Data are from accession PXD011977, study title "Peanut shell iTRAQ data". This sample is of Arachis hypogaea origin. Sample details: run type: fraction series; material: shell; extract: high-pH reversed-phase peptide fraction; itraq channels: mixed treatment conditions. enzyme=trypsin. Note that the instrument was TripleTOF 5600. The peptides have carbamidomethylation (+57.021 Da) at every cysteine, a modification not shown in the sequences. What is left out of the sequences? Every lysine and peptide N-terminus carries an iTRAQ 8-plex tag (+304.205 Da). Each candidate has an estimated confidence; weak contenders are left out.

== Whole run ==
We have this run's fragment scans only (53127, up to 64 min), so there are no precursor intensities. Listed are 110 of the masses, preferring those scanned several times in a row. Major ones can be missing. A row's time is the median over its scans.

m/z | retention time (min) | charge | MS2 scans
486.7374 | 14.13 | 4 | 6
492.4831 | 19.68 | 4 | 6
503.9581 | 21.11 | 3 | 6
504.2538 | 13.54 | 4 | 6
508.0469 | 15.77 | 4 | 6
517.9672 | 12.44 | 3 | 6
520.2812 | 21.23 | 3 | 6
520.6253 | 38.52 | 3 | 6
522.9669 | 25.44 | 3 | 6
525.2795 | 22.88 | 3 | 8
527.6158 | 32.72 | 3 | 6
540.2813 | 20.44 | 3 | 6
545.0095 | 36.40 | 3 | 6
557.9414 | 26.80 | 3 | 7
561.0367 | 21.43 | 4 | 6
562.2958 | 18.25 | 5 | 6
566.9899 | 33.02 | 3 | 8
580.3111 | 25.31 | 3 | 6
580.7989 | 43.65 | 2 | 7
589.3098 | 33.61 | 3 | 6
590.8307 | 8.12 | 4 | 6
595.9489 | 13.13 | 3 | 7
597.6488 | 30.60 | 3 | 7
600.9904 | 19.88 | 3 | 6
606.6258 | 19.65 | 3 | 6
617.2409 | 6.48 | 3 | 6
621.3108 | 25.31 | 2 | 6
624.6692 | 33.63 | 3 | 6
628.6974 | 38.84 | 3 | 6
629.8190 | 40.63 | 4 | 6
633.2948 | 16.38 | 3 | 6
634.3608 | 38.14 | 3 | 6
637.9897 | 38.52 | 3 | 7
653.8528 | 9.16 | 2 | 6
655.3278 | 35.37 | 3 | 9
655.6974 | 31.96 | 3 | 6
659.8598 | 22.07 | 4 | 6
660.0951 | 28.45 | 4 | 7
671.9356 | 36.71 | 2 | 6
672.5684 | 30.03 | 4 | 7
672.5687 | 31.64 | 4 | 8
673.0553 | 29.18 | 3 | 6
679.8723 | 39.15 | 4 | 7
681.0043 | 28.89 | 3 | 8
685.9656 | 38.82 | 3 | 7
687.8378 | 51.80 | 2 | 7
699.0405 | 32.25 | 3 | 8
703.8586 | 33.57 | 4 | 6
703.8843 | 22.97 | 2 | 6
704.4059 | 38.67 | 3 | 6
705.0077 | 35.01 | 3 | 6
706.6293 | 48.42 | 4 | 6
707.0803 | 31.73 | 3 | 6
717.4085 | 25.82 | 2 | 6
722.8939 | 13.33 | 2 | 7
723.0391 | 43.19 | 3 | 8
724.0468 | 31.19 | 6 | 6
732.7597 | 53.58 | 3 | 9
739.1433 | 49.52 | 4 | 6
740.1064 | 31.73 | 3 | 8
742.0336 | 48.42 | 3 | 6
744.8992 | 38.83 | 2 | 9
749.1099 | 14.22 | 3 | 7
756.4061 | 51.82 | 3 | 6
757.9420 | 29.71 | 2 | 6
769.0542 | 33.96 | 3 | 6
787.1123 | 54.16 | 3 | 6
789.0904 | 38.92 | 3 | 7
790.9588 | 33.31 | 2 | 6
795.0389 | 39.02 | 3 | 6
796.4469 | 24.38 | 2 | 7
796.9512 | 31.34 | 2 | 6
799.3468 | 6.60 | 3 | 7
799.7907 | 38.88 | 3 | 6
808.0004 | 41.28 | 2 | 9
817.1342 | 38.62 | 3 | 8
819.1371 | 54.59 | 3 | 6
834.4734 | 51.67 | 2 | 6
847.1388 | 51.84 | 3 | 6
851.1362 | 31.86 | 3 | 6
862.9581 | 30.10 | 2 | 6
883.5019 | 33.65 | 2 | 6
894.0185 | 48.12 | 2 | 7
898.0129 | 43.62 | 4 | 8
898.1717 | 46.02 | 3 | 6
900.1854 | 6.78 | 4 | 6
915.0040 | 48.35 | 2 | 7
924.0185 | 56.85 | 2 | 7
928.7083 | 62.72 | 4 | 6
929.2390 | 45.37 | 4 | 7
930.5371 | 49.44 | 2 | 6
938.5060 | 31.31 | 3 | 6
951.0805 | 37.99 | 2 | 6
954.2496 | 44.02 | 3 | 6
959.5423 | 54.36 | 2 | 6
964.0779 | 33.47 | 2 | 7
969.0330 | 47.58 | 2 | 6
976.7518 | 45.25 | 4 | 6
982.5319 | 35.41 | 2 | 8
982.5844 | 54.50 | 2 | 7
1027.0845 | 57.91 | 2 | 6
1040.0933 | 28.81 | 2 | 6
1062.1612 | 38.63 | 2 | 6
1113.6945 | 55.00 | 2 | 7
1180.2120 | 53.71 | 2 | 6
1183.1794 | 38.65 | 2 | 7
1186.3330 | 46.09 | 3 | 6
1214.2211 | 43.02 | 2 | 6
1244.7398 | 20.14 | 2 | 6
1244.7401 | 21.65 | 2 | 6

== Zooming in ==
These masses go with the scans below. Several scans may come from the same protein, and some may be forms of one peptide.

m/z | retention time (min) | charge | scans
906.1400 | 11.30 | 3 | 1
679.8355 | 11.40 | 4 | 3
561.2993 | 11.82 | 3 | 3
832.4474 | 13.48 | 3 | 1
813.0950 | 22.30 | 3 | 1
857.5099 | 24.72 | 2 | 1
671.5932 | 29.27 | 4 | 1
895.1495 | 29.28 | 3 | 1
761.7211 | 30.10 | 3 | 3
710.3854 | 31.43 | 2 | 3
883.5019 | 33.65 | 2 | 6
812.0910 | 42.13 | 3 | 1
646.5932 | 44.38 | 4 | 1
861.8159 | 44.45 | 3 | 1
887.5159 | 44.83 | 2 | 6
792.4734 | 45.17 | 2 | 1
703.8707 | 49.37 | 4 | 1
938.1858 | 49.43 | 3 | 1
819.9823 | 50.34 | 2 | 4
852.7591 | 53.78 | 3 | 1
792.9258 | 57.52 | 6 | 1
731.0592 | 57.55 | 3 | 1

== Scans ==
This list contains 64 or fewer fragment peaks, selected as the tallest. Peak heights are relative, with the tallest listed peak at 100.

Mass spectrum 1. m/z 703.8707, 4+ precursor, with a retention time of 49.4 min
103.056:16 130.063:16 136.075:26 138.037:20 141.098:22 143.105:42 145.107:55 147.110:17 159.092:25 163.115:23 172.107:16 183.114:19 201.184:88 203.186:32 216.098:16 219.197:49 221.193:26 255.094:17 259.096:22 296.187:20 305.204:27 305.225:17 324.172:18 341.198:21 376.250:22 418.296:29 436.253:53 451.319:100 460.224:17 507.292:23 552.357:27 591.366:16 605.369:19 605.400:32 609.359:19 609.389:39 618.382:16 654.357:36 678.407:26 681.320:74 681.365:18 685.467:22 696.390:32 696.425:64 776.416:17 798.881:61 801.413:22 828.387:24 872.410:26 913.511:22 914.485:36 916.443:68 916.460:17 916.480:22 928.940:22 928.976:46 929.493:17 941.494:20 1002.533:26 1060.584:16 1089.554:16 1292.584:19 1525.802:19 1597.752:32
First choice: MAFFDPSRPQDFLFISGTK
Chance of being right: 0.99
From: sulfate adenylyltransferase (Ahy_B09g100174, A0A444XW34)
Ions assigned: 451.319: y1, 696.425: y4, 798.881: b11^2, 436.253: b1, 928.976: b13^2, 609.389: y3, 654.357: b3, 552.357: y2, 678.407: y4-H2O, 872.410: b12^2, 507.292: b2, 801.413: b4, 296.187: y3-H2O^2, 916.460: b5, 591.366: y3-H2O

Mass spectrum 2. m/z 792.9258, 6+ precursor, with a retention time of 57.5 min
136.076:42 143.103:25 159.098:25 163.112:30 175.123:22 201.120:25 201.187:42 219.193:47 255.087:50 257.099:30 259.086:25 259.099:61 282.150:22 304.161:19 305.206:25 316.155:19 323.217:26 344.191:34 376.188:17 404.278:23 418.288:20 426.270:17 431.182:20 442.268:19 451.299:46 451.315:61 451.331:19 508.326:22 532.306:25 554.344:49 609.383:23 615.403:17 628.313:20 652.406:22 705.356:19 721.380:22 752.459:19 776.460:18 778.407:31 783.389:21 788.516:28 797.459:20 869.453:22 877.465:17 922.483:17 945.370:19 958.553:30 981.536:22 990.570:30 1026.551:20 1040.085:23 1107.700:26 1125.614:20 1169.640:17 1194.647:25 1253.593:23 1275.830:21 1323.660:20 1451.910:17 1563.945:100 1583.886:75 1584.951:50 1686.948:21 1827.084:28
First choice: RVPILSHPVFLPPSAYIDSLDDFADSPFILVTESGNSK
Chance of being right: 0.60
From: Inosine-5'-monophosphate dehydrogenase (Ahy_B06g085595, A0A444YV35), if the peptide is right
Ions assigned: 1563.945: b11, 451.315: y1, 554.344: b7^2, 136.076: imm Y, 1827.084: b14-H2O, 1107.700: b7, 652.406: y3, 1026.551: y7, 431.182: int. DSLD, 1125.614: y8

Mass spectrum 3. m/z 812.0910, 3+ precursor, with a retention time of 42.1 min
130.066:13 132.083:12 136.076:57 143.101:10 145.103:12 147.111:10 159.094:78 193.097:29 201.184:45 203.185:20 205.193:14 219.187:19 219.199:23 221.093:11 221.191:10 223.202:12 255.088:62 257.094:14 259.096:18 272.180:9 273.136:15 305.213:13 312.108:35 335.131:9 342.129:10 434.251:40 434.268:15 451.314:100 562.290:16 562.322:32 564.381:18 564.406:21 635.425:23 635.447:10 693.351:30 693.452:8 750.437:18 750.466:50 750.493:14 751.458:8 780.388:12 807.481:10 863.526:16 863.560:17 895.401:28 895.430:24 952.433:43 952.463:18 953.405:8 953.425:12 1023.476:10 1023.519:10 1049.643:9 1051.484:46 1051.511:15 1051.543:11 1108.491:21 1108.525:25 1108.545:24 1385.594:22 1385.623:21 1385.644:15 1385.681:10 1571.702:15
First choice: EQMSDGVGYNWIDALK
Chance of being right: 0.99
From: Asparagine synthetase [glutamine-hydrolyzing] (Ahy_B01g051735, A0A445AMV9)
Ions assigned: 451.314: y1, 159.094: imm W, 136.076: imm Y, 750.466: y4, 952.433: b6, 434.251: b1, 562.322: b2, 693.351: b3, 193.097: int. GY-CO, 895.401: b5, 1108.525: b8, 564.406: y2, 1385.623: b10, 863.560: y5, 1571.702: b11, 1051.511: b7, 305.213: cleaved tag, 780.388: b4, 221.093: int. GY, 635.447: y3, 1049.643: y6

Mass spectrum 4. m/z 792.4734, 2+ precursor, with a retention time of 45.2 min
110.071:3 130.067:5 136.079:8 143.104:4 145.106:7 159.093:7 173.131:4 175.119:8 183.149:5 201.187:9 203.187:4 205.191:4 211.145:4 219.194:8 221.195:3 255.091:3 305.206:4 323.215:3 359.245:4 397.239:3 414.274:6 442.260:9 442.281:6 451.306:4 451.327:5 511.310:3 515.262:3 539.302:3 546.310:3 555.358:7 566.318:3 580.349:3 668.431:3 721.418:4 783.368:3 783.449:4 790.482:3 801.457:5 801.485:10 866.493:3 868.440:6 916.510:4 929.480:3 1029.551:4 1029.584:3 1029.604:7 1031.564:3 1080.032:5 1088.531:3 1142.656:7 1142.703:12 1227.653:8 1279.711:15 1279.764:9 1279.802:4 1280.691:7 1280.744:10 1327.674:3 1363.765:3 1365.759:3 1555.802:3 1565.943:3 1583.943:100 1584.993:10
First choice: HILDTIVEALR
Chance of being right: 0.90
From: Alpha-mannosidase (Ahy_A10g047800, A0A445B3J8)
Ions assigned: 1583.943: prec, 801.485: y7, 175.119: y1, 555.358: b2, 1142.656: y10, 414.274: a1, 916.510: y8, 359.245: y3, 110.071: imm H, 1029.584: y9, 866.493: b5-H2O, 668.431: b3

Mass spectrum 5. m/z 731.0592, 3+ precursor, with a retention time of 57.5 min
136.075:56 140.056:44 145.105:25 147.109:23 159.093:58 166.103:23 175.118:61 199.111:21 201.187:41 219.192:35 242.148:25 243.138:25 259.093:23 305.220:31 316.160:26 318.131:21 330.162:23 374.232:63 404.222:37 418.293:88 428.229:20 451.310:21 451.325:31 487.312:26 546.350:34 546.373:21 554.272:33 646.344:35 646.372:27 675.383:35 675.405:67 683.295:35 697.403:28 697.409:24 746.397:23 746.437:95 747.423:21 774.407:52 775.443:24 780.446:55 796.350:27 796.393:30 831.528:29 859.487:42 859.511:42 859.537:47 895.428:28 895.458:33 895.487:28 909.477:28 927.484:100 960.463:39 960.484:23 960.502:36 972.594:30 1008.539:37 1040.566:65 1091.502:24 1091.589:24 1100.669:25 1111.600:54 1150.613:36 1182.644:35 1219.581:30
First choice: LQEALIQMWQLEAASR
Chance of being right: 0.99
From: Photolyase/cryptochrome alpha/beta domain-containing protein (Ahy_A07g035351, A0A445CDX4)
Ions assigned: 746.437: b4, 418.293: b1, 675.405: b3, 175.118: y1, 159.093: imm W, 774.407: y7, 859.511: b5, 404.222: y4, 646.344: y6, 546.350: b2, 1219.581: y10, 972.594: b6, 316.160: y3-NH3, 1100.669: b7, 960.484: y8, 428.229: int. WQL

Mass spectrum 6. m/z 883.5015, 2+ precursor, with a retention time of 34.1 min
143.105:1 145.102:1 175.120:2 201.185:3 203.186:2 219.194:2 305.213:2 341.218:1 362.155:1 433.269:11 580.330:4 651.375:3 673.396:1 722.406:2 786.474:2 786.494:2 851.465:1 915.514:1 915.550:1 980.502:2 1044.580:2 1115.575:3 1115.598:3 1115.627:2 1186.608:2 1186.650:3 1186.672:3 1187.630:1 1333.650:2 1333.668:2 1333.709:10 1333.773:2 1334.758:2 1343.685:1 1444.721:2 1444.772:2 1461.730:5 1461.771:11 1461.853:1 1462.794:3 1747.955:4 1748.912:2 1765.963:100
First choice: QFAAEEISAQVLR
Chance of being right: 0.99
From: Uncharacterized protein (Ahy_B04g069270, A0A444ZC42)
Ions assigned: 1765.963: prec, 1461.771: b11-NH3, 433.269: b1, 1333.709: y12, 580.330: b2, 1115.598: y10, 651.375: b3, 1186.650: y11, 175.120: y1, 1044.580: y9, 786.474: y7, 980.502: b6, 305.213: cleaved tag, 722.406: b4, 341.218: int. QVL, 915.514: y8, 851.465: b5, 673.396: y6

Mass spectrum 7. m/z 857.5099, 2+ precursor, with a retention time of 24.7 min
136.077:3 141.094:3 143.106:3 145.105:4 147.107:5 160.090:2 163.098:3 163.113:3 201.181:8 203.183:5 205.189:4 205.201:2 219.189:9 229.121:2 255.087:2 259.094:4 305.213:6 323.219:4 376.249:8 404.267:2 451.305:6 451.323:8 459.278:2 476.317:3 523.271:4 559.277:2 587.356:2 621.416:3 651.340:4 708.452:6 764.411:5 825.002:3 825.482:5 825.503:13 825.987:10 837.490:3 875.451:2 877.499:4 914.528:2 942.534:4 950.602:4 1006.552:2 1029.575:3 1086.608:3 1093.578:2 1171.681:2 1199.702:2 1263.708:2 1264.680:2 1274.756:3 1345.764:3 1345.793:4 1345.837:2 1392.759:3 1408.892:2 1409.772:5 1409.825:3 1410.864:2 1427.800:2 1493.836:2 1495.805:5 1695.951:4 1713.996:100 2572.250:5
First choice: AM[Oxidation]QLLESGLK
Chance of being right: 0.90
From: 60S ribosomal protein L11 (Ahy_B10g100608, A0A444WXD7)
Ions assigned: 1713.996: prec, 825.503: prec-CH4SO^2, 376.249: b1, 451.323: y1, 305.213: cleaved tag, 708.452: y4, 764.411: b4, 877.499: b5, 651.340: b3, 621.416: y3, 1086.608: b8-CH4SO, 1274.756: y9-CH4SO, 837.490: y5, 1029.575: b7-CH4SO, 587.356: y8-H2O^2, 1006.552: b6, 1263.708: b9, 1093.578: b7

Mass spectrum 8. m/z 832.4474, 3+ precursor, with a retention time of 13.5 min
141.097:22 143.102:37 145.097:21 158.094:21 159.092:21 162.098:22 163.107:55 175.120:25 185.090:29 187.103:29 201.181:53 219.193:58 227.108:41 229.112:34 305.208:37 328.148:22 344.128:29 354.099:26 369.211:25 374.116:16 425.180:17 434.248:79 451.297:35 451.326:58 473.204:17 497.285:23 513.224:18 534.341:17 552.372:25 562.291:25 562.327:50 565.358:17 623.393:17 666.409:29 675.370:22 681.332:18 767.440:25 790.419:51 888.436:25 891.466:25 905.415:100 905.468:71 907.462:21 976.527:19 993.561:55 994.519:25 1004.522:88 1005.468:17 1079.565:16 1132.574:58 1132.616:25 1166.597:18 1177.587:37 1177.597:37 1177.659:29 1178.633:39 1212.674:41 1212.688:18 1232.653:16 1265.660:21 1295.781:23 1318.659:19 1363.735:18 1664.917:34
First choice: EQLDDVQVSPSPETSQK
Chance of being right: 0.99
From: D-isomer specific 2-hydroxyacid dehydrogenase NAD-binding domain-containing protein (Ahy_A04g018105, A0A445DCW1)
Ions assigned: 1004.522: b6, 434.248: b1, 905.468: b5, 1132.574: b7, 451.326: y1, 993.561: y6, 790.419: b4, 666.409: y3, 1177.659: y8, 888.436: b5-NH3, 497.285: y6^2, 328.148: int. PET, 1318.659: b9, 976.527: y6-NH3, 1363.735: y10

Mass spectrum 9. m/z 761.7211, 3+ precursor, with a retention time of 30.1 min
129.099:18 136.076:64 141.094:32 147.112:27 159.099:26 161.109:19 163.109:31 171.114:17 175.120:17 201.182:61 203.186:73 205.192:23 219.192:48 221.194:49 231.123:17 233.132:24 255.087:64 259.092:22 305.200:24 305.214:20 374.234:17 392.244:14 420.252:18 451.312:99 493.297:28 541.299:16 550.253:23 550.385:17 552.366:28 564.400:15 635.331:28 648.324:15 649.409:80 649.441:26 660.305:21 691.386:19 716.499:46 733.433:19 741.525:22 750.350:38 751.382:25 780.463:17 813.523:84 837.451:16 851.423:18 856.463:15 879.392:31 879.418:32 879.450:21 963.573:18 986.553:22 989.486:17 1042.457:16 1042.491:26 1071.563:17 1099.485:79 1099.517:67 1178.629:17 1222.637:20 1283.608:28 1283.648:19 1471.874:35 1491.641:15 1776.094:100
First choice: SGWDEYGIAYGMPTK
Chance of being right: 0.99
From: Pectate lyase superfamily protein domain-containing protein (Ahy_A03g012677, A0A445DU41)
Ions assigned: 451.312: y1, 649.409: y3, 1099.485: b7, 136.076: imm Y, 879.418: b5, 635.331: b3, 552.366: y2, 1283.608: b9, 1042.491: b6, 305.214: cleaved tag, 780.463: y4, 1071.563: y7, 392.244: b1

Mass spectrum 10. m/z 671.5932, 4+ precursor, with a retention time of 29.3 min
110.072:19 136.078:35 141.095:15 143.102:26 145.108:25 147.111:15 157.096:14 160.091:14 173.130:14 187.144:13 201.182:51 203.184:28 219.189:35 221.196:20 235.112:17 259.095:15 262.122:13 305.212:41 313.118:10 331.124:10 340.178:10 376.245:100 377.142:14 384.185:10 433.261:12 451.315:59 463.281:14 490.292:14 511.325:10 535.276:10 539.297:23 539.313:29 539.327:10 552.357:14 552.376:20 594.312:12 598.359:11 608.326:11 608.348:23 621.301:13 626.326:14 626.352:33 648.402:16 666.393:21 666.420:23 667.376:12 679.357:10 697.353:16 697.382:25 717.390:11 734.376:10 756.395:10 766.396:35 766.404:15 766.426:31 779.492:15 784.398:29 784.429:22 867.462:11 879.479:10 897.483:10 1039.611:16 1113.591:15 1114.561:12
First choice: AYSASLTDFGGVGDGTTLNTK
Chance of being right: 0.99
From: Pectate lyase superfamily protein domain-containing protein (Ahy_A03g012677, A0A445DU41)
Ions assigned: 376.245: b1, 451.315: y1, 305.212: cleaved tag, 136.078: imm Y, 626.352: b3, 539.313: b2, 697.382: b4, 666.420: y3, 784.429: b5, 648.402: y3-H2O, 779.492: y4, 1113.591: b8, 766.404: b5-H2O, 552.357: y2, 608.326: b3-H2O, 598.359: a3, 879.479: b6-H2O, 511.325: a2, 897.483: b6, 331.124: int. GDGT

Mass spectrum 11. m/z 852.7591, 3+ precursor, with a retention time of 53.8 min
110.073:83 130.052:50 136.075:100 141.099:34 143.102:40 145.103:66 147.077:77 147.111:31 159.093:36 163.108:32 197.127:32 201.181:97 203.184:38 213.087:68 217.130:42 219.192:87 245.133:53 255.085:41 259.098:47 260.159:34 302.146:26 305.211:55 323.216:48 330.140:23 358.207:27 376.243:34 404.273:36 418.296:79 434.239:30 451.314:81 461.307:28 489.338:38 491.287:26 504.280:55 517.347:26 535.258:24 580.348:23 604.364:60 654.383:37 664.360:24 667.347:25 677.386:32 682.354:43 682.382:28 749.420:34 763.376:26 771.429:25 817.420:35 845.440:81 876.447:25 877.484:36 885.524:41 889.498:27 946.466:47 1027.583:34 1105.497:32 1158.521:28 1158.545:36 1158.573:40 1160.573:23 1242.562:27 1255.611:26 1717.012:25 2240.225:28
First choice: ETFYTPDPVVGYTDYPFLQ
Chance of being right: 0.99
From: NADH:flavin oxidoreductase/NADH oxidase N-terminal domain-containing protein (Ahy_A06g030606, A0A445CWS4)
Ions assigned: 136.075: imm Y, 845.440: b4, 147.077: y1, 305.211: cleaved tag, 504.280: y4, 130.052: y1-NH3, 946.466: b5, 1158.573: b7, 654.383: a3, 260.159: y2, 682.382: b3, 1255.611: b8, 667.347: y5, 664.360: b3-H2O

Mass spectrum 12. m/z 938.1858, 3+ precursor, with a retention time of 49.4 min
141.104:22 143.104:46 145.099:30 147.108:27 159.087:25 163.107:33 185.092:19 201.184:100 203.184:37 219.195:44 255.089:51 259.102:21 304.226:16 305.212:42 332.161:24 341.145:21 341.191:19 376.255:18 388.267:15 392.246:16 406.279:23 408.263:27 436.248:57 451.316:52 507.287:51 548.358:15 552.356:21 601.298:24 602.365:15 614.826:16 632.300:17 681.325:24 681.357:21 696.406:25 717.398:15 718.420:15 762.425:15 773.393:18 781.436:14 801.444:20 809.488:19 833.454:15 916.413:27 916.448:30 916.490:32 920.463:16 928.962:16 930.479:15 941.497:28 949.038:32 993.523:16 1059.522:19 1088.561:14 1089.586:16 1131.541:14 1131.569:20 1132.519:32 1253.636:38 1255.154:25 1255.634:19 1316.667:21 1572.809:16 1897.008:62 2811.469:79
Same neutral mass as scan 1, in a different charge state and at about the same time. Recurring here: scan 1's b1, b2, b5, b13^2, y1 and y2.
First choice: MAFFDPSRPQDFLFISGTK
Chance of being right: 0.90
From: sulfate adenylyltransferase (Ahy_B09g100174, A0A444XW34)
Ions assigned: 1897.008: y14, 436.248: b1, 451.316: y1, 507.287: b2, 305.212: cleaved tag, 949.038: y14^2, 916.448: b5, 408.263: a1, 696.406: y4, 601.298: int. PQDFL, 681.325: int. PSRPQD, 552.356: y2, 341.145: int. PQD, 341.191: int. PSR, 809.488: y5, 928.962: b13^2, 920.463: b13-NH3^2

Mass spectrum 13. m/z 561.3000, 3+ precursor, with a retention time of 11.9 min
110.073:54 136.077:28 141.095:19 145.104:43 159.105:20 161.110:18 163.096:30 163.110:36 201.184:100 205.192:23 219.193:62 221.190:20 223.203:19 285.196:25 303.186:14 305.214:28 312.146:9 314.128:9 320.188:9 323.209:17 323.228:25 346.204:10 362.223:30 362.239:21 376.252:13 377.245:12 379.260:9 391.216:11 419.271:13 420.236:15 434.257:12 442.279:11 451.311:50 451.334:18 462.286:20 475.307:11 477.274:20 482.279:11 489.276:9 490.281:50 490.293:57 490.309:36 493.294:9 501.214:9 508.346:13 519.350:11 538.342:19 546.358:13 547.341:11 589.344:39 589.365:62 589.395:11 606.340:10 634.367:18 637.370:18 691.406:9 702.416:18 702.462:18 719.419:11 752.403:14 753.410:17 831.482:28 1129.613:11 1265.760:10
First choice: unassigned

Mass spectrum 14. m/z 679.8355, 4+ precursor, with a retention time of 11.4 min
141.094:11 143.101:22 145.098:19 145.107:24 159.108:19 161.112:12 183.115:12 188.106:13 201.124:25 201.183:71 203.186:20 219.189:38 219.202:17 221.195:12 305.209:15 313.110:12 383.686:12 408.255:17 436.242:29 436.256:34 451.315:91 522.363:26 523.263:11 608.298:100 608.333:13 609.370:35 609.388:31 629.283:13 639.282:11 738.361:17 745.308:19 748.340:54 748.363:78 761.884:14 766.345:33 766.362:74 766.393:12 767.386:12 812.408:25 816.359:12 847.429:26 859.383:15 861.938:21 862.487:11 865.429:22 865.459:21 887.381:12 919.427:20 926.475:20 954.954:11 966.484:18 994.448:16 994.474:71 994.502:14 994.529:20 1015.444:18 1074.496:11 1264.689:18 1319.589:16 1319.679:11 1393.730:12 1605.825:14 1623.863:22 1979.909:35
First choice: MGDASVEVTEENRDAAQSAK
Chance of being right: 0.99
From: STI1 domain-containing protein (Ahy_A01g002628, A0A445ERB3)
Ions assigned: 608.298: b3, 451.315: y1, 748.363: b5-H2O, 766.362: b5, 994.474: b7, 1979.909: b16, 436.256: b1, 609.388: y3, 847.429: b6-H2O, 522.363: y2, 812.408: y12^2, 865.429: b6, 861.938: y13^2, 919.427: b14^2, 994.529: y7, 926.475: y14^2, 966.484: a7, 1264.689: y9, 408.255: a1, 305.209: cleaved tag, 761.884: y11^2, 1605.825: y12-H2O, 1393.730: y10, 954.954: b15^2, 862.487: y6-NH3

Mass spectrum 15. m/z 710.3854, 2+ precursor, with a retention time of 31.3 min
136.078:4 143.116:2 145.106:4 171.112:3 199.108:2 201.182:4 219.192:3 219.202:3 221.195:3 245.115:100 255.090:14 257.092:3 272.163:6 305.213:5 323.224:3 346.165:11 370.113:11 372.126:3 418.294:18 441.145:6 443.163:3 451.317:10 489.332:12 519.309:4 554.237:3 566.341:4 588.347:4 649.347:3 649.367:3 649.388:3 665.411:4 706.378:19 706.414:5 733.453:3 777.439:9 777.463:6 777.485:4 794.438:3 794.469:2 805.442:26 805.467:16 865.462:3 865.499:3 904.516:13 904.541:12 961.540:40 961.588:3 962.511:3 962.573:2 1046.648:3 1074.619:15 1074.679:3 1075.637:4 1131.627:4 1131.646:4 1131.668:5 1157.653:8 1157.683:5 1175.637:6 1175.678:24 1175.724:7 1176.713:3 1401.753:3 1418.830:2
First choice: LACGVVGLTPE
Chance of being right: 0.99
From: Superoxide dismutase [Cu-Zn] (Ahy_A08g039384, A0A445BW45)
Ions assigned: 245.115: y2, 961.540: b7, 805.442: b5, 1175.678: b9, 706.378: b4, 418.294: b1, 1074.619: b8, 904.516: b6, 489.332: b2, 346.165: y3, 1157.653: b9-H2O, 305.213: cleaved tag, 649.367: b3, 171.112: int. GL, 199.108: int. TP, 143.116: int. GL-CO

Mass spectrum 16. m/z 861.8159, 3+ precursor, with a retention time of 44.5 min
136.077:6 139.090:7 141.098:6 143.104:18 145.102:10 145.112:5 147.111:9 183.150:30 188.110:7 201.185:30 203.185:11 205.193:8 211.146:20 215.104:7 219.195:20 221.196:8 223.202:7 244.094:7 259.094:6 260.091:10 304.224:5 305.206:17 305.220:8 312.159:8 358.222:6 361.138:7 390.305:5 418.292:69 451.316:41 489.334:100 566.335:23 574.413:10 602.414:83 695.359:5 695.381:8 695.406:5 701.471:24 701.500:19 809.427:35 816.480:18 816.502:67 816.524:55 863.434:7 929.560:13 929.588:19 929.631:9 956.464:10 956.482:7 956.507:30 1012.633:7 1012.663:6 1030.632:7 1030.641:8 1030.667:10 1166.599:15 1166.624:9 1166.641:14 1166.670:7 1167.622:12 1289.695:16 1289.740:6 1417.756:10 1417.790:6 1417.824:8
First choice: LAIVDLTSGDQPLFNEDK
Chance of being right: 0.99
From: Asparagine synthetase [glutamine-hydrolyzing] (Ahy_B01g051735, A0A445AMV9)
Ions assigned: 489.334: b2, 602.414: b3, 418.292: b1, 816.524: b5, 451.316: y1, 809.427: y4, 956.507: y5, 566.335: y2, 929.588: b6, 1166.641: y7, 574.413: a3, 695.381: y3, 1030.641: b7, 244.094: int. DQ, 1012.633: b7-H2O, 215.104: int. VD, 1289.740: b10, 1417.790: b11, 390.305: a1

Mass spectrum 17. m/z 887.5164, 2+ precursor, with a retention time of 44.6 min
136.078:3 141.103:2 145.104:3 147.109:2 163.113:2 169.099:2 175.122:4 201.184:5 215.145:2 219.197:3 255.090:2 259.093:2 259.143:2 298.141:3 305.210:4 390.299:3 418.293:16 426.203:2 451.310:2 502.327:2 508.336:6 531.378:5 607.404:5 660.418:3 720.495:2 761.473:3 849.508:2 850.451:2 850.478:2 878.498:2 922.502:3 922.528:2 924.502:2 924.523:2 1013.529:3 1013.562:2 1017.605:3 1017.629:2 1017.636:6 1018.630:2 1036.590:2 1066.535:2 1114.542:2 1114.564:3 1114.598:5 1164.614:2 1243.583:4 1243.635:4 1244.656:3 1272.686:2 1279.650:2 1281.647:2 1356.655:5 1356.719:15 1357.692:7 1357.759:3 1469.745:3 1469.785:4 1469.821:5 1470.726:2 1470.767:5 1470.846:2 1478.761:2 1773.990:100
First choice: ILETYGSGFLITR
Chance of being right: 0.99
From: Aminopeptidase (Ahy_A07g033251, A0A445C8Y0)
Ions assigned: 418.293: b1, 1356.719: y12, 531.378: b2, 1114.598: y10, 1243.635: y11, 175.122: y1, 761.473: b4, 1013.529: y9, 660.418: b3, 390.299: a1, 136.078: imm Y, 850.478: y8, 259.143: y2-NH3, 1272.686: b9, 878.498: prec-H2O^2, 502.327: y4, 924.523: b5

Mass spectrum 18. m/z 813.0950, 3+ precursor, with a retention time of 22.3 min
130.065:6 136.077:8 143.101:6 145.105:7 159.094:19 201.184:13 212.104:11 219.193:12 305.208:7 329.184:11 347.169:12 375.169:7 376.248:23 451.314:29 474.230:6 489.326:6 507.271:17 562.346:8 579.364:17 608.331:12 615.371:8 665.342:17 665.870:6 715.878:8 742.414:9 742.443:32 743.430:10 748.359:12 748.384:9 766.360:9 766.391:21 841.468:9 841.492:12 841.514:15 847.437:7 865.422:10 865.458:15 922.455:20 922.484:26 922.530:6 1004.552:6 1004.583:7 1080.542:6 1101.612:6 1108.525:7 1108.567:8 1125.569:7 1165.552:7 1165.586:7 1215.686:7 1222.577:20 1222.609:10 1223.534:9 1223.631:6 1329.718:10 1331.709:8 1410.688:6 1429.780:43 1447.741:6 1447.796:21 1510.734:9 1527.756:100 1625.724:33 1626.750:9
First choice: SDSATVGWGGPGGYVYQK
Chance of being right: 0.75
Ions assigned: 742.443: y3, 451.314: y1, 922.484: b7, 766.391: b5, 159.094: imm W, 665.342: b4, 507.271: b2, 865.458: b6, 841.514: y4, 608.331: y8^2, 329.184: int. ATVG, 212.104: int. GGP, 1222.609: b10, 1329.718: y10, 748.384: b5-H2O, 136.077: imm Y, 562.346: y2-NH3, 1108.567: b8, 1004.583: y5, 375.169: int. PGGY, 1215.686: y8, 1165.586: b9, 847.437: b6-H2O, 1101.612: y7-NH3

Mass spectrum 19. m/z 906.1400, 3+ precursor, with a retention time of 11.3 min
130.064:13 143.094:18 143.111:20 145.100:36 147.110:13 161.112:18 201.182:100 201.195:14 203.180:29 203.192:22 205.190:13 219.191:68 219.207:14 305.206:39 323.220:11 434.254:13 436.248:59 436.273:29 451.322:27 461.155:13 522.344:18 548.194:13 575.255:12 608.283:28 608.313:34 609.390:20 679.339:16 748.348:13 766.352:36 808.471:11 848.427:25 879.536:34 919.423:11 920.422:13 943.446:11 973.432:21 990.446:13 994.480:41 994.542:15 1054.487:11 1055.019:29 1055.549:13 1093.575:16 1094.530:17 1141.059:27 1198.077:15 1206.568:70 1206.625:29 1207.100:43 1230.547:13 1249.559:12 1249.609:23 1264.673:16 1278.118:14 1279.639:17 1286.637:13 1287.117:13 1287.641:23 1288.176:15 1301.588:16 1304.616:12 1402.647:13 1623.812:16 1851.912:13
Same neutral mass as scan 14, in a different charge state and at about the same time. The peaks in common include scan 14's b3, b5, b7, b14^2, y1, y3, y7 and y9.
First choice: MGDASVEVTEENRDAAQSAK
Chance of being right: 0.99
From: STI1 domain-containing protein (Ahy_A01g002628, A0A445ERB3)
Ions assigned: 436.248: b1, 994.480: b7, 766.352: b5, 608.313: b3, 879.536: y6, 1055.019: y17^2, 451.322: y1, 1141.059: y19^2, 609.390: y3, 522.344: y2, 679.339: b4, 1264.673: y9, 1623.812: y12, 994.542: y7, 1851.912: y14, 748.348: b5-H2O, 990.446: b16^2, 808.471: y5, 919.423: b14^2, 1054.487: b17^2

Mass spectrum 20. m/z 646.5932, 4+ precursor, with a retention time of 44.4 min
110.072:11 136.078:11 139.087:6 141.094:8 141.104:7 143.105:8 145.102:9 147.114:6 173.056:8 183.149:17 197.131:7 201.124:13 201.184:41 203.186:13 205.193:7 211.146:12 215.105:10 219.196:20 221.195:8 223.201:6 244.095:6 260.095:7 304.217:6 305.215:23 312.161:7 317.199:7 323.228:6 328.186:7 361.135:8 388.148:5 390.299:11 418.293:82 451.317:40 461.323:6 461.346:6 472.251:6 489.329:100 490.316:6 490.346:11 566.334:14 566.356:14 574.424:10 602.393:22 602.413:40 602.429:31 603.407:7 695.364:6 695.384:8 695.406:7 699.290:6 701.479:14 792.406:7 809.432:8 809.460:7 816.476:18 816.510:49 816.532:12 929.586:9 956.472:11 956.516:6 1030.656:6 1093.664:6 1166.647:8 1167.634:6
Same neutral mass as scan 16, at another charge and at about the same time. The peaks in common include that scan's b5, b6, b7, y1, y3, y4, y5 and y7.
First choice: LAIVDLTSGDQPLFNEDK
Chance of being right: 0.85
Could also be: LAIVDPTSGDQPLYNEDK (prob. 0.15)
More than one peptide fits the precursor and some of the fragments.
From: Asparagine synthetase [glutamine-hydrolyzing] (Ahy_B01g051735, A0A445AMV9)
Ions assigned (best match): 489.329: b2, 418.293: b1, 816.510: b5, 602.413: b3, 451.317: y1, 566.356: y2, 701.479: b4, 390.299: a1, 574.424: a3, 929.586: b6, 1166.647: y7, 173.056: int. GD, 809.432: y4, 695.384: y3, 361.135: int. TSGD, 328.186: int. IVD, 792.406: y4-NH3, 956.516: y5, 461.346: a2, 1030.656: b7, 472.251: int. PLFN

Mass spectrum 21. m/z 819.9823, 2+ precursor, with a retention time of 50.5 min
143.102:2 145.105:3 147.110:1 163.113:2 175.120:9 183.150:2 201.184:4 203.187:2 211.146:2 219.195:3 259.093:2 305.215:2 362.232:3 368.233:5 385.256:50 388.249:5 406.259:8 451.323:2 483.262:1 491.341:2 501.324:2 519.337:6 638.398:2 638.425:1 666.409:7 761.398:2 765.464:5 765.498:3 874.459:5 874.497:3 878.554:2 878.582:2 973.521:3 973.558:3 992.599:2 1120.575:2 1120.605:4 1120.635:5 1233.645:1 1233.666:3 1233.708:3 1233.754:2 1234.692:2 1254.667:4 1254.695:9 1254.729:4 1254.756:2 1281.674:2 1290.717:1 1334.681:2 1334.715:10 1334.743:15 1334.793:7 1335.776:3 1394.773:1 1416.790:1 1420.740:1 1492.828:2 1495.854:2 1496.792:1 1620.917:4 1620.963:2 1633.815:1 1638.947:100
First choice: TLFVINFDPIR
Chance of being right: 0.99
From: RRM domain-containing protein (Ahy_A06g027706, A0A445CPJ0)
Ions assigned: 1638.947: prec, 385.256: y3, 1334.743: b9-NH3, 1254.695: b8, 175.120: y1, 406.259: b1, 666.409: b3, 519.337: b2, 368.233: y3-NH3, 1120.605: y9, 1233.708: y10, 973.558: y8, 878.554: b5, 491.341: a2, 761.398: y6, 501.324: b2-H2O, 992.599: b6, 483.262: y4-NH3, 638.425: a3

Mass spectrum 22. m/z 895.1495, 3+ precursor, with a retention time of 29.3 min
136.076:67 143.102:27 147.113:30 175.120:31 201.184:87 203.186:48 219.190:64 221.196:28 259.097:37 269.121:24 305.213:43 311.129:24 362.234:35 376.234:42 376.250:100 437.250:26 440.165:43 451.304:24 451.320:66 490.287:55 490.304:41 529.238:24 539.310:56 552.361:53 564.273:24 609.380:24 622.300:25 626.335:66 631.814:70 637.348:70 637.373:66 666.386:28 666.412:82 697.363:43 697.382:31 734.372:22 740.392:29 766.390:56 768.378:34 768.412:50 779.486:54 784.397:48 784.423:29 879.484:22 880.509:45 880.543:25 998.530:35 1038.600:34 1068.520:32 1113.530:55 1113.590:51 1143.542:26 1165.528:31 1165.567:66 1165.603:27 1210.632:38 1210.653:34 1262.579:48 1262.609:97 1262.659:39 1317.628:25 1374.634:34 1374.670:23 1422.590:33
Same neutral mass as scan 10, in a different charge state and at about the same time. The peaks in common include scan 10's b2, b4, b5, b8, y1, y2, y3 and y4.
First choice: AYSASLTDFGGVGDGTTLNTK
Chance of being right: 0.99
From: Pectate lyase superfamily protein domain-containing protein (Ahy_A03g012677, A0A445DU41)
Ions assigned: 376.250: b1, 666.412: y3, 136.076: imm Y, 451.320: y1, 626.335: b3, 766.390: b5-H2O, 539.310: b2, 779.486: y4, 552.361: y2, 1113.590: b8, 305.213: cleaved tag, 998.530: b7, 1038.600: y7, 1210.653: y9, 697.382: b4, 784.423: b5, 880.543: y5, 1374.670: b11, 879.484: b6-H2O

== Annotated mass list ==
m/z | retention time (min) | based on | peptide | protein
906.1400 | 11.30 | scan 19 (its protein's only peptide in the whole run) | MGDASVEVTEENRDAAQSAK | STI1 domain-containing protein (A0A445ERB3) (rests on one peptide)
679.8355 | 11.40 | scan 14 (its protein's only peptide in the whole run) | MGDASVEVTEENRDAAQSAK | STI1 domain-containing protein (A0A445ERB3) (rests on one peptide)
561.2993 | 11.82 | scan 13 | unknown | -
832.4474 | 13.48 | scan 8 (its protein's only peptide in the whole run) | EQLDDVQVSPSPETSQK | D-isomer specific 2-hydroxyacid dehydrogenase NAD-binding domain-containing protein (A0A445DCW1) (rests on one peptide)
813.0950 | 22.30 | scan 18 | SDSATVGWGGPGGYVYQK (uncertain) | -
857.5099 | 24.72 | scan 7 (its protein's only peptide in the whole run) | AM[Oxidation]QLLESGLK | 60S ribosomal protein L11 (A0A444WXD7) (rests on one peptide)
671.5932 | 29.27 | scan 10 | AYSASLTDFGGVGDGTTLNTK | Pectate lyase superfamily protein domain-containing protein (A0A445DU41)
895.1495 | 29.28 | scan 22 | AYSASLTDFGGVGDGTTLNTK | Pectate lyase superfamily protein domain-containing protein (A0A445DU41)
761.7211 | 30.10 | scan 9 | SGWDEYGIAYGMPTK | Pectate lyase superfamily protein domain-containing protein (A0A445DU41)
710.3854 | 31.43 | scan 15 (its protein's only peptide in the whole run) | LACGVVGLTPE | Superoxide dismutase [Cu-Zn] (A0A445BW45) (rests on one peptide)
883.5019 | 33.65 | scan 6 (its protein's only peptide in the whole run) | QFAAEEISAQVLR | Uncharacterized protein (A0A444ZC42) (rests on one peptide)
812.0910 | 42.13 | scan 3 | EQMSDGVGYNWIDALK | Asparagine synthetase [glutamine-hydrolyzing] (A0A445AMV9)
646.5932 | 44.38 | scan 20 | LAIVDLTSGDQPLFNEDK | Asparagine synthetase [glutamine-hydrolyzing] (A0A445AMV9)
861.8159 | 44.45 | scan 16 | LAIVDLTSGDQPLFNEDK | Asparagine synthetase [glutamine-hydrolyzing] (A0A445AMV9)
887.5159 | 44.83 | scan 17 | ILETYGSGFLITR | Aminopeptidase (A0A445C8Y0)
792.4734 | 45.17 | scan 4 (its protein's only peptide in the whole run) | HILDTIVEALR | Alpha-mannosidase (A0A445B3J8) (rests on one peptide)
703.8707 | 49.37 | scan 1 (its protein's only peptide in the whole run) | MAFFDPSRPQDFLFISGTK | sulfate adenylyltransferase (A0A444XW34) (rests on one peptide)
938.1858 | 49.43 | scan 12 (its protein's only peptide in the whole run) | MAFFDPSRPQDFLFISGTK | sulfate adenylyltransferase (A0A444XW34) (rests on one peptide)
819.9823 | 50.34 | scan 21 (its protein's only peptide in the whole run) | TLFVINFDPIR | RRM domain-containing protein (A0A445CPJ0) (rests on one peptide)
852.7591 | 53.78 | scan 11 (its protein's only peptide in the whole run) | ETFYTPDPVVGYTDYPFLQ | NADH:flavin oxidoreductase/NADH oxidase N-terminal domain-containing protein (A0A445CWS4) (rests on one peptide)
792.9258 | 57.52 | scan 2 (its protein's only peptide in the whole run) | RVPILSHPVFLPPSAYIDSLDDFADSPFILVTESGNSK (uncertain) | Inosine-5'-monophosphate dehydrogenase (A0A444YV35), if the peptide is right (rests on one peptide)
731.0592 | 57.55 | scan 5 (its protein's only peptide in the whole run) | LQEALIQMWQLEAASR | Photolyase/cryptochrome alpha/beta domain-containing protein (A0A445CDX4) (rests on one peptide)

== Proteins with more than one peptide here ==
- Scans 3, 16 and 20: 2 peptides of Asparagine synthetase [glutamine-hydrolyzing] (Ahy_B01g051735, A0A445AMV9). These scans cover residues 29-46 and 428-443 of its 564 residues.
- Scans 9, 10 and 22: 2 peptides of Pectate lyase superfamily protein domain-containing protein (Ahy_A03g012677, A0A445DU41). These scans cover residues 62-82 and 280-294 of its 491 residues.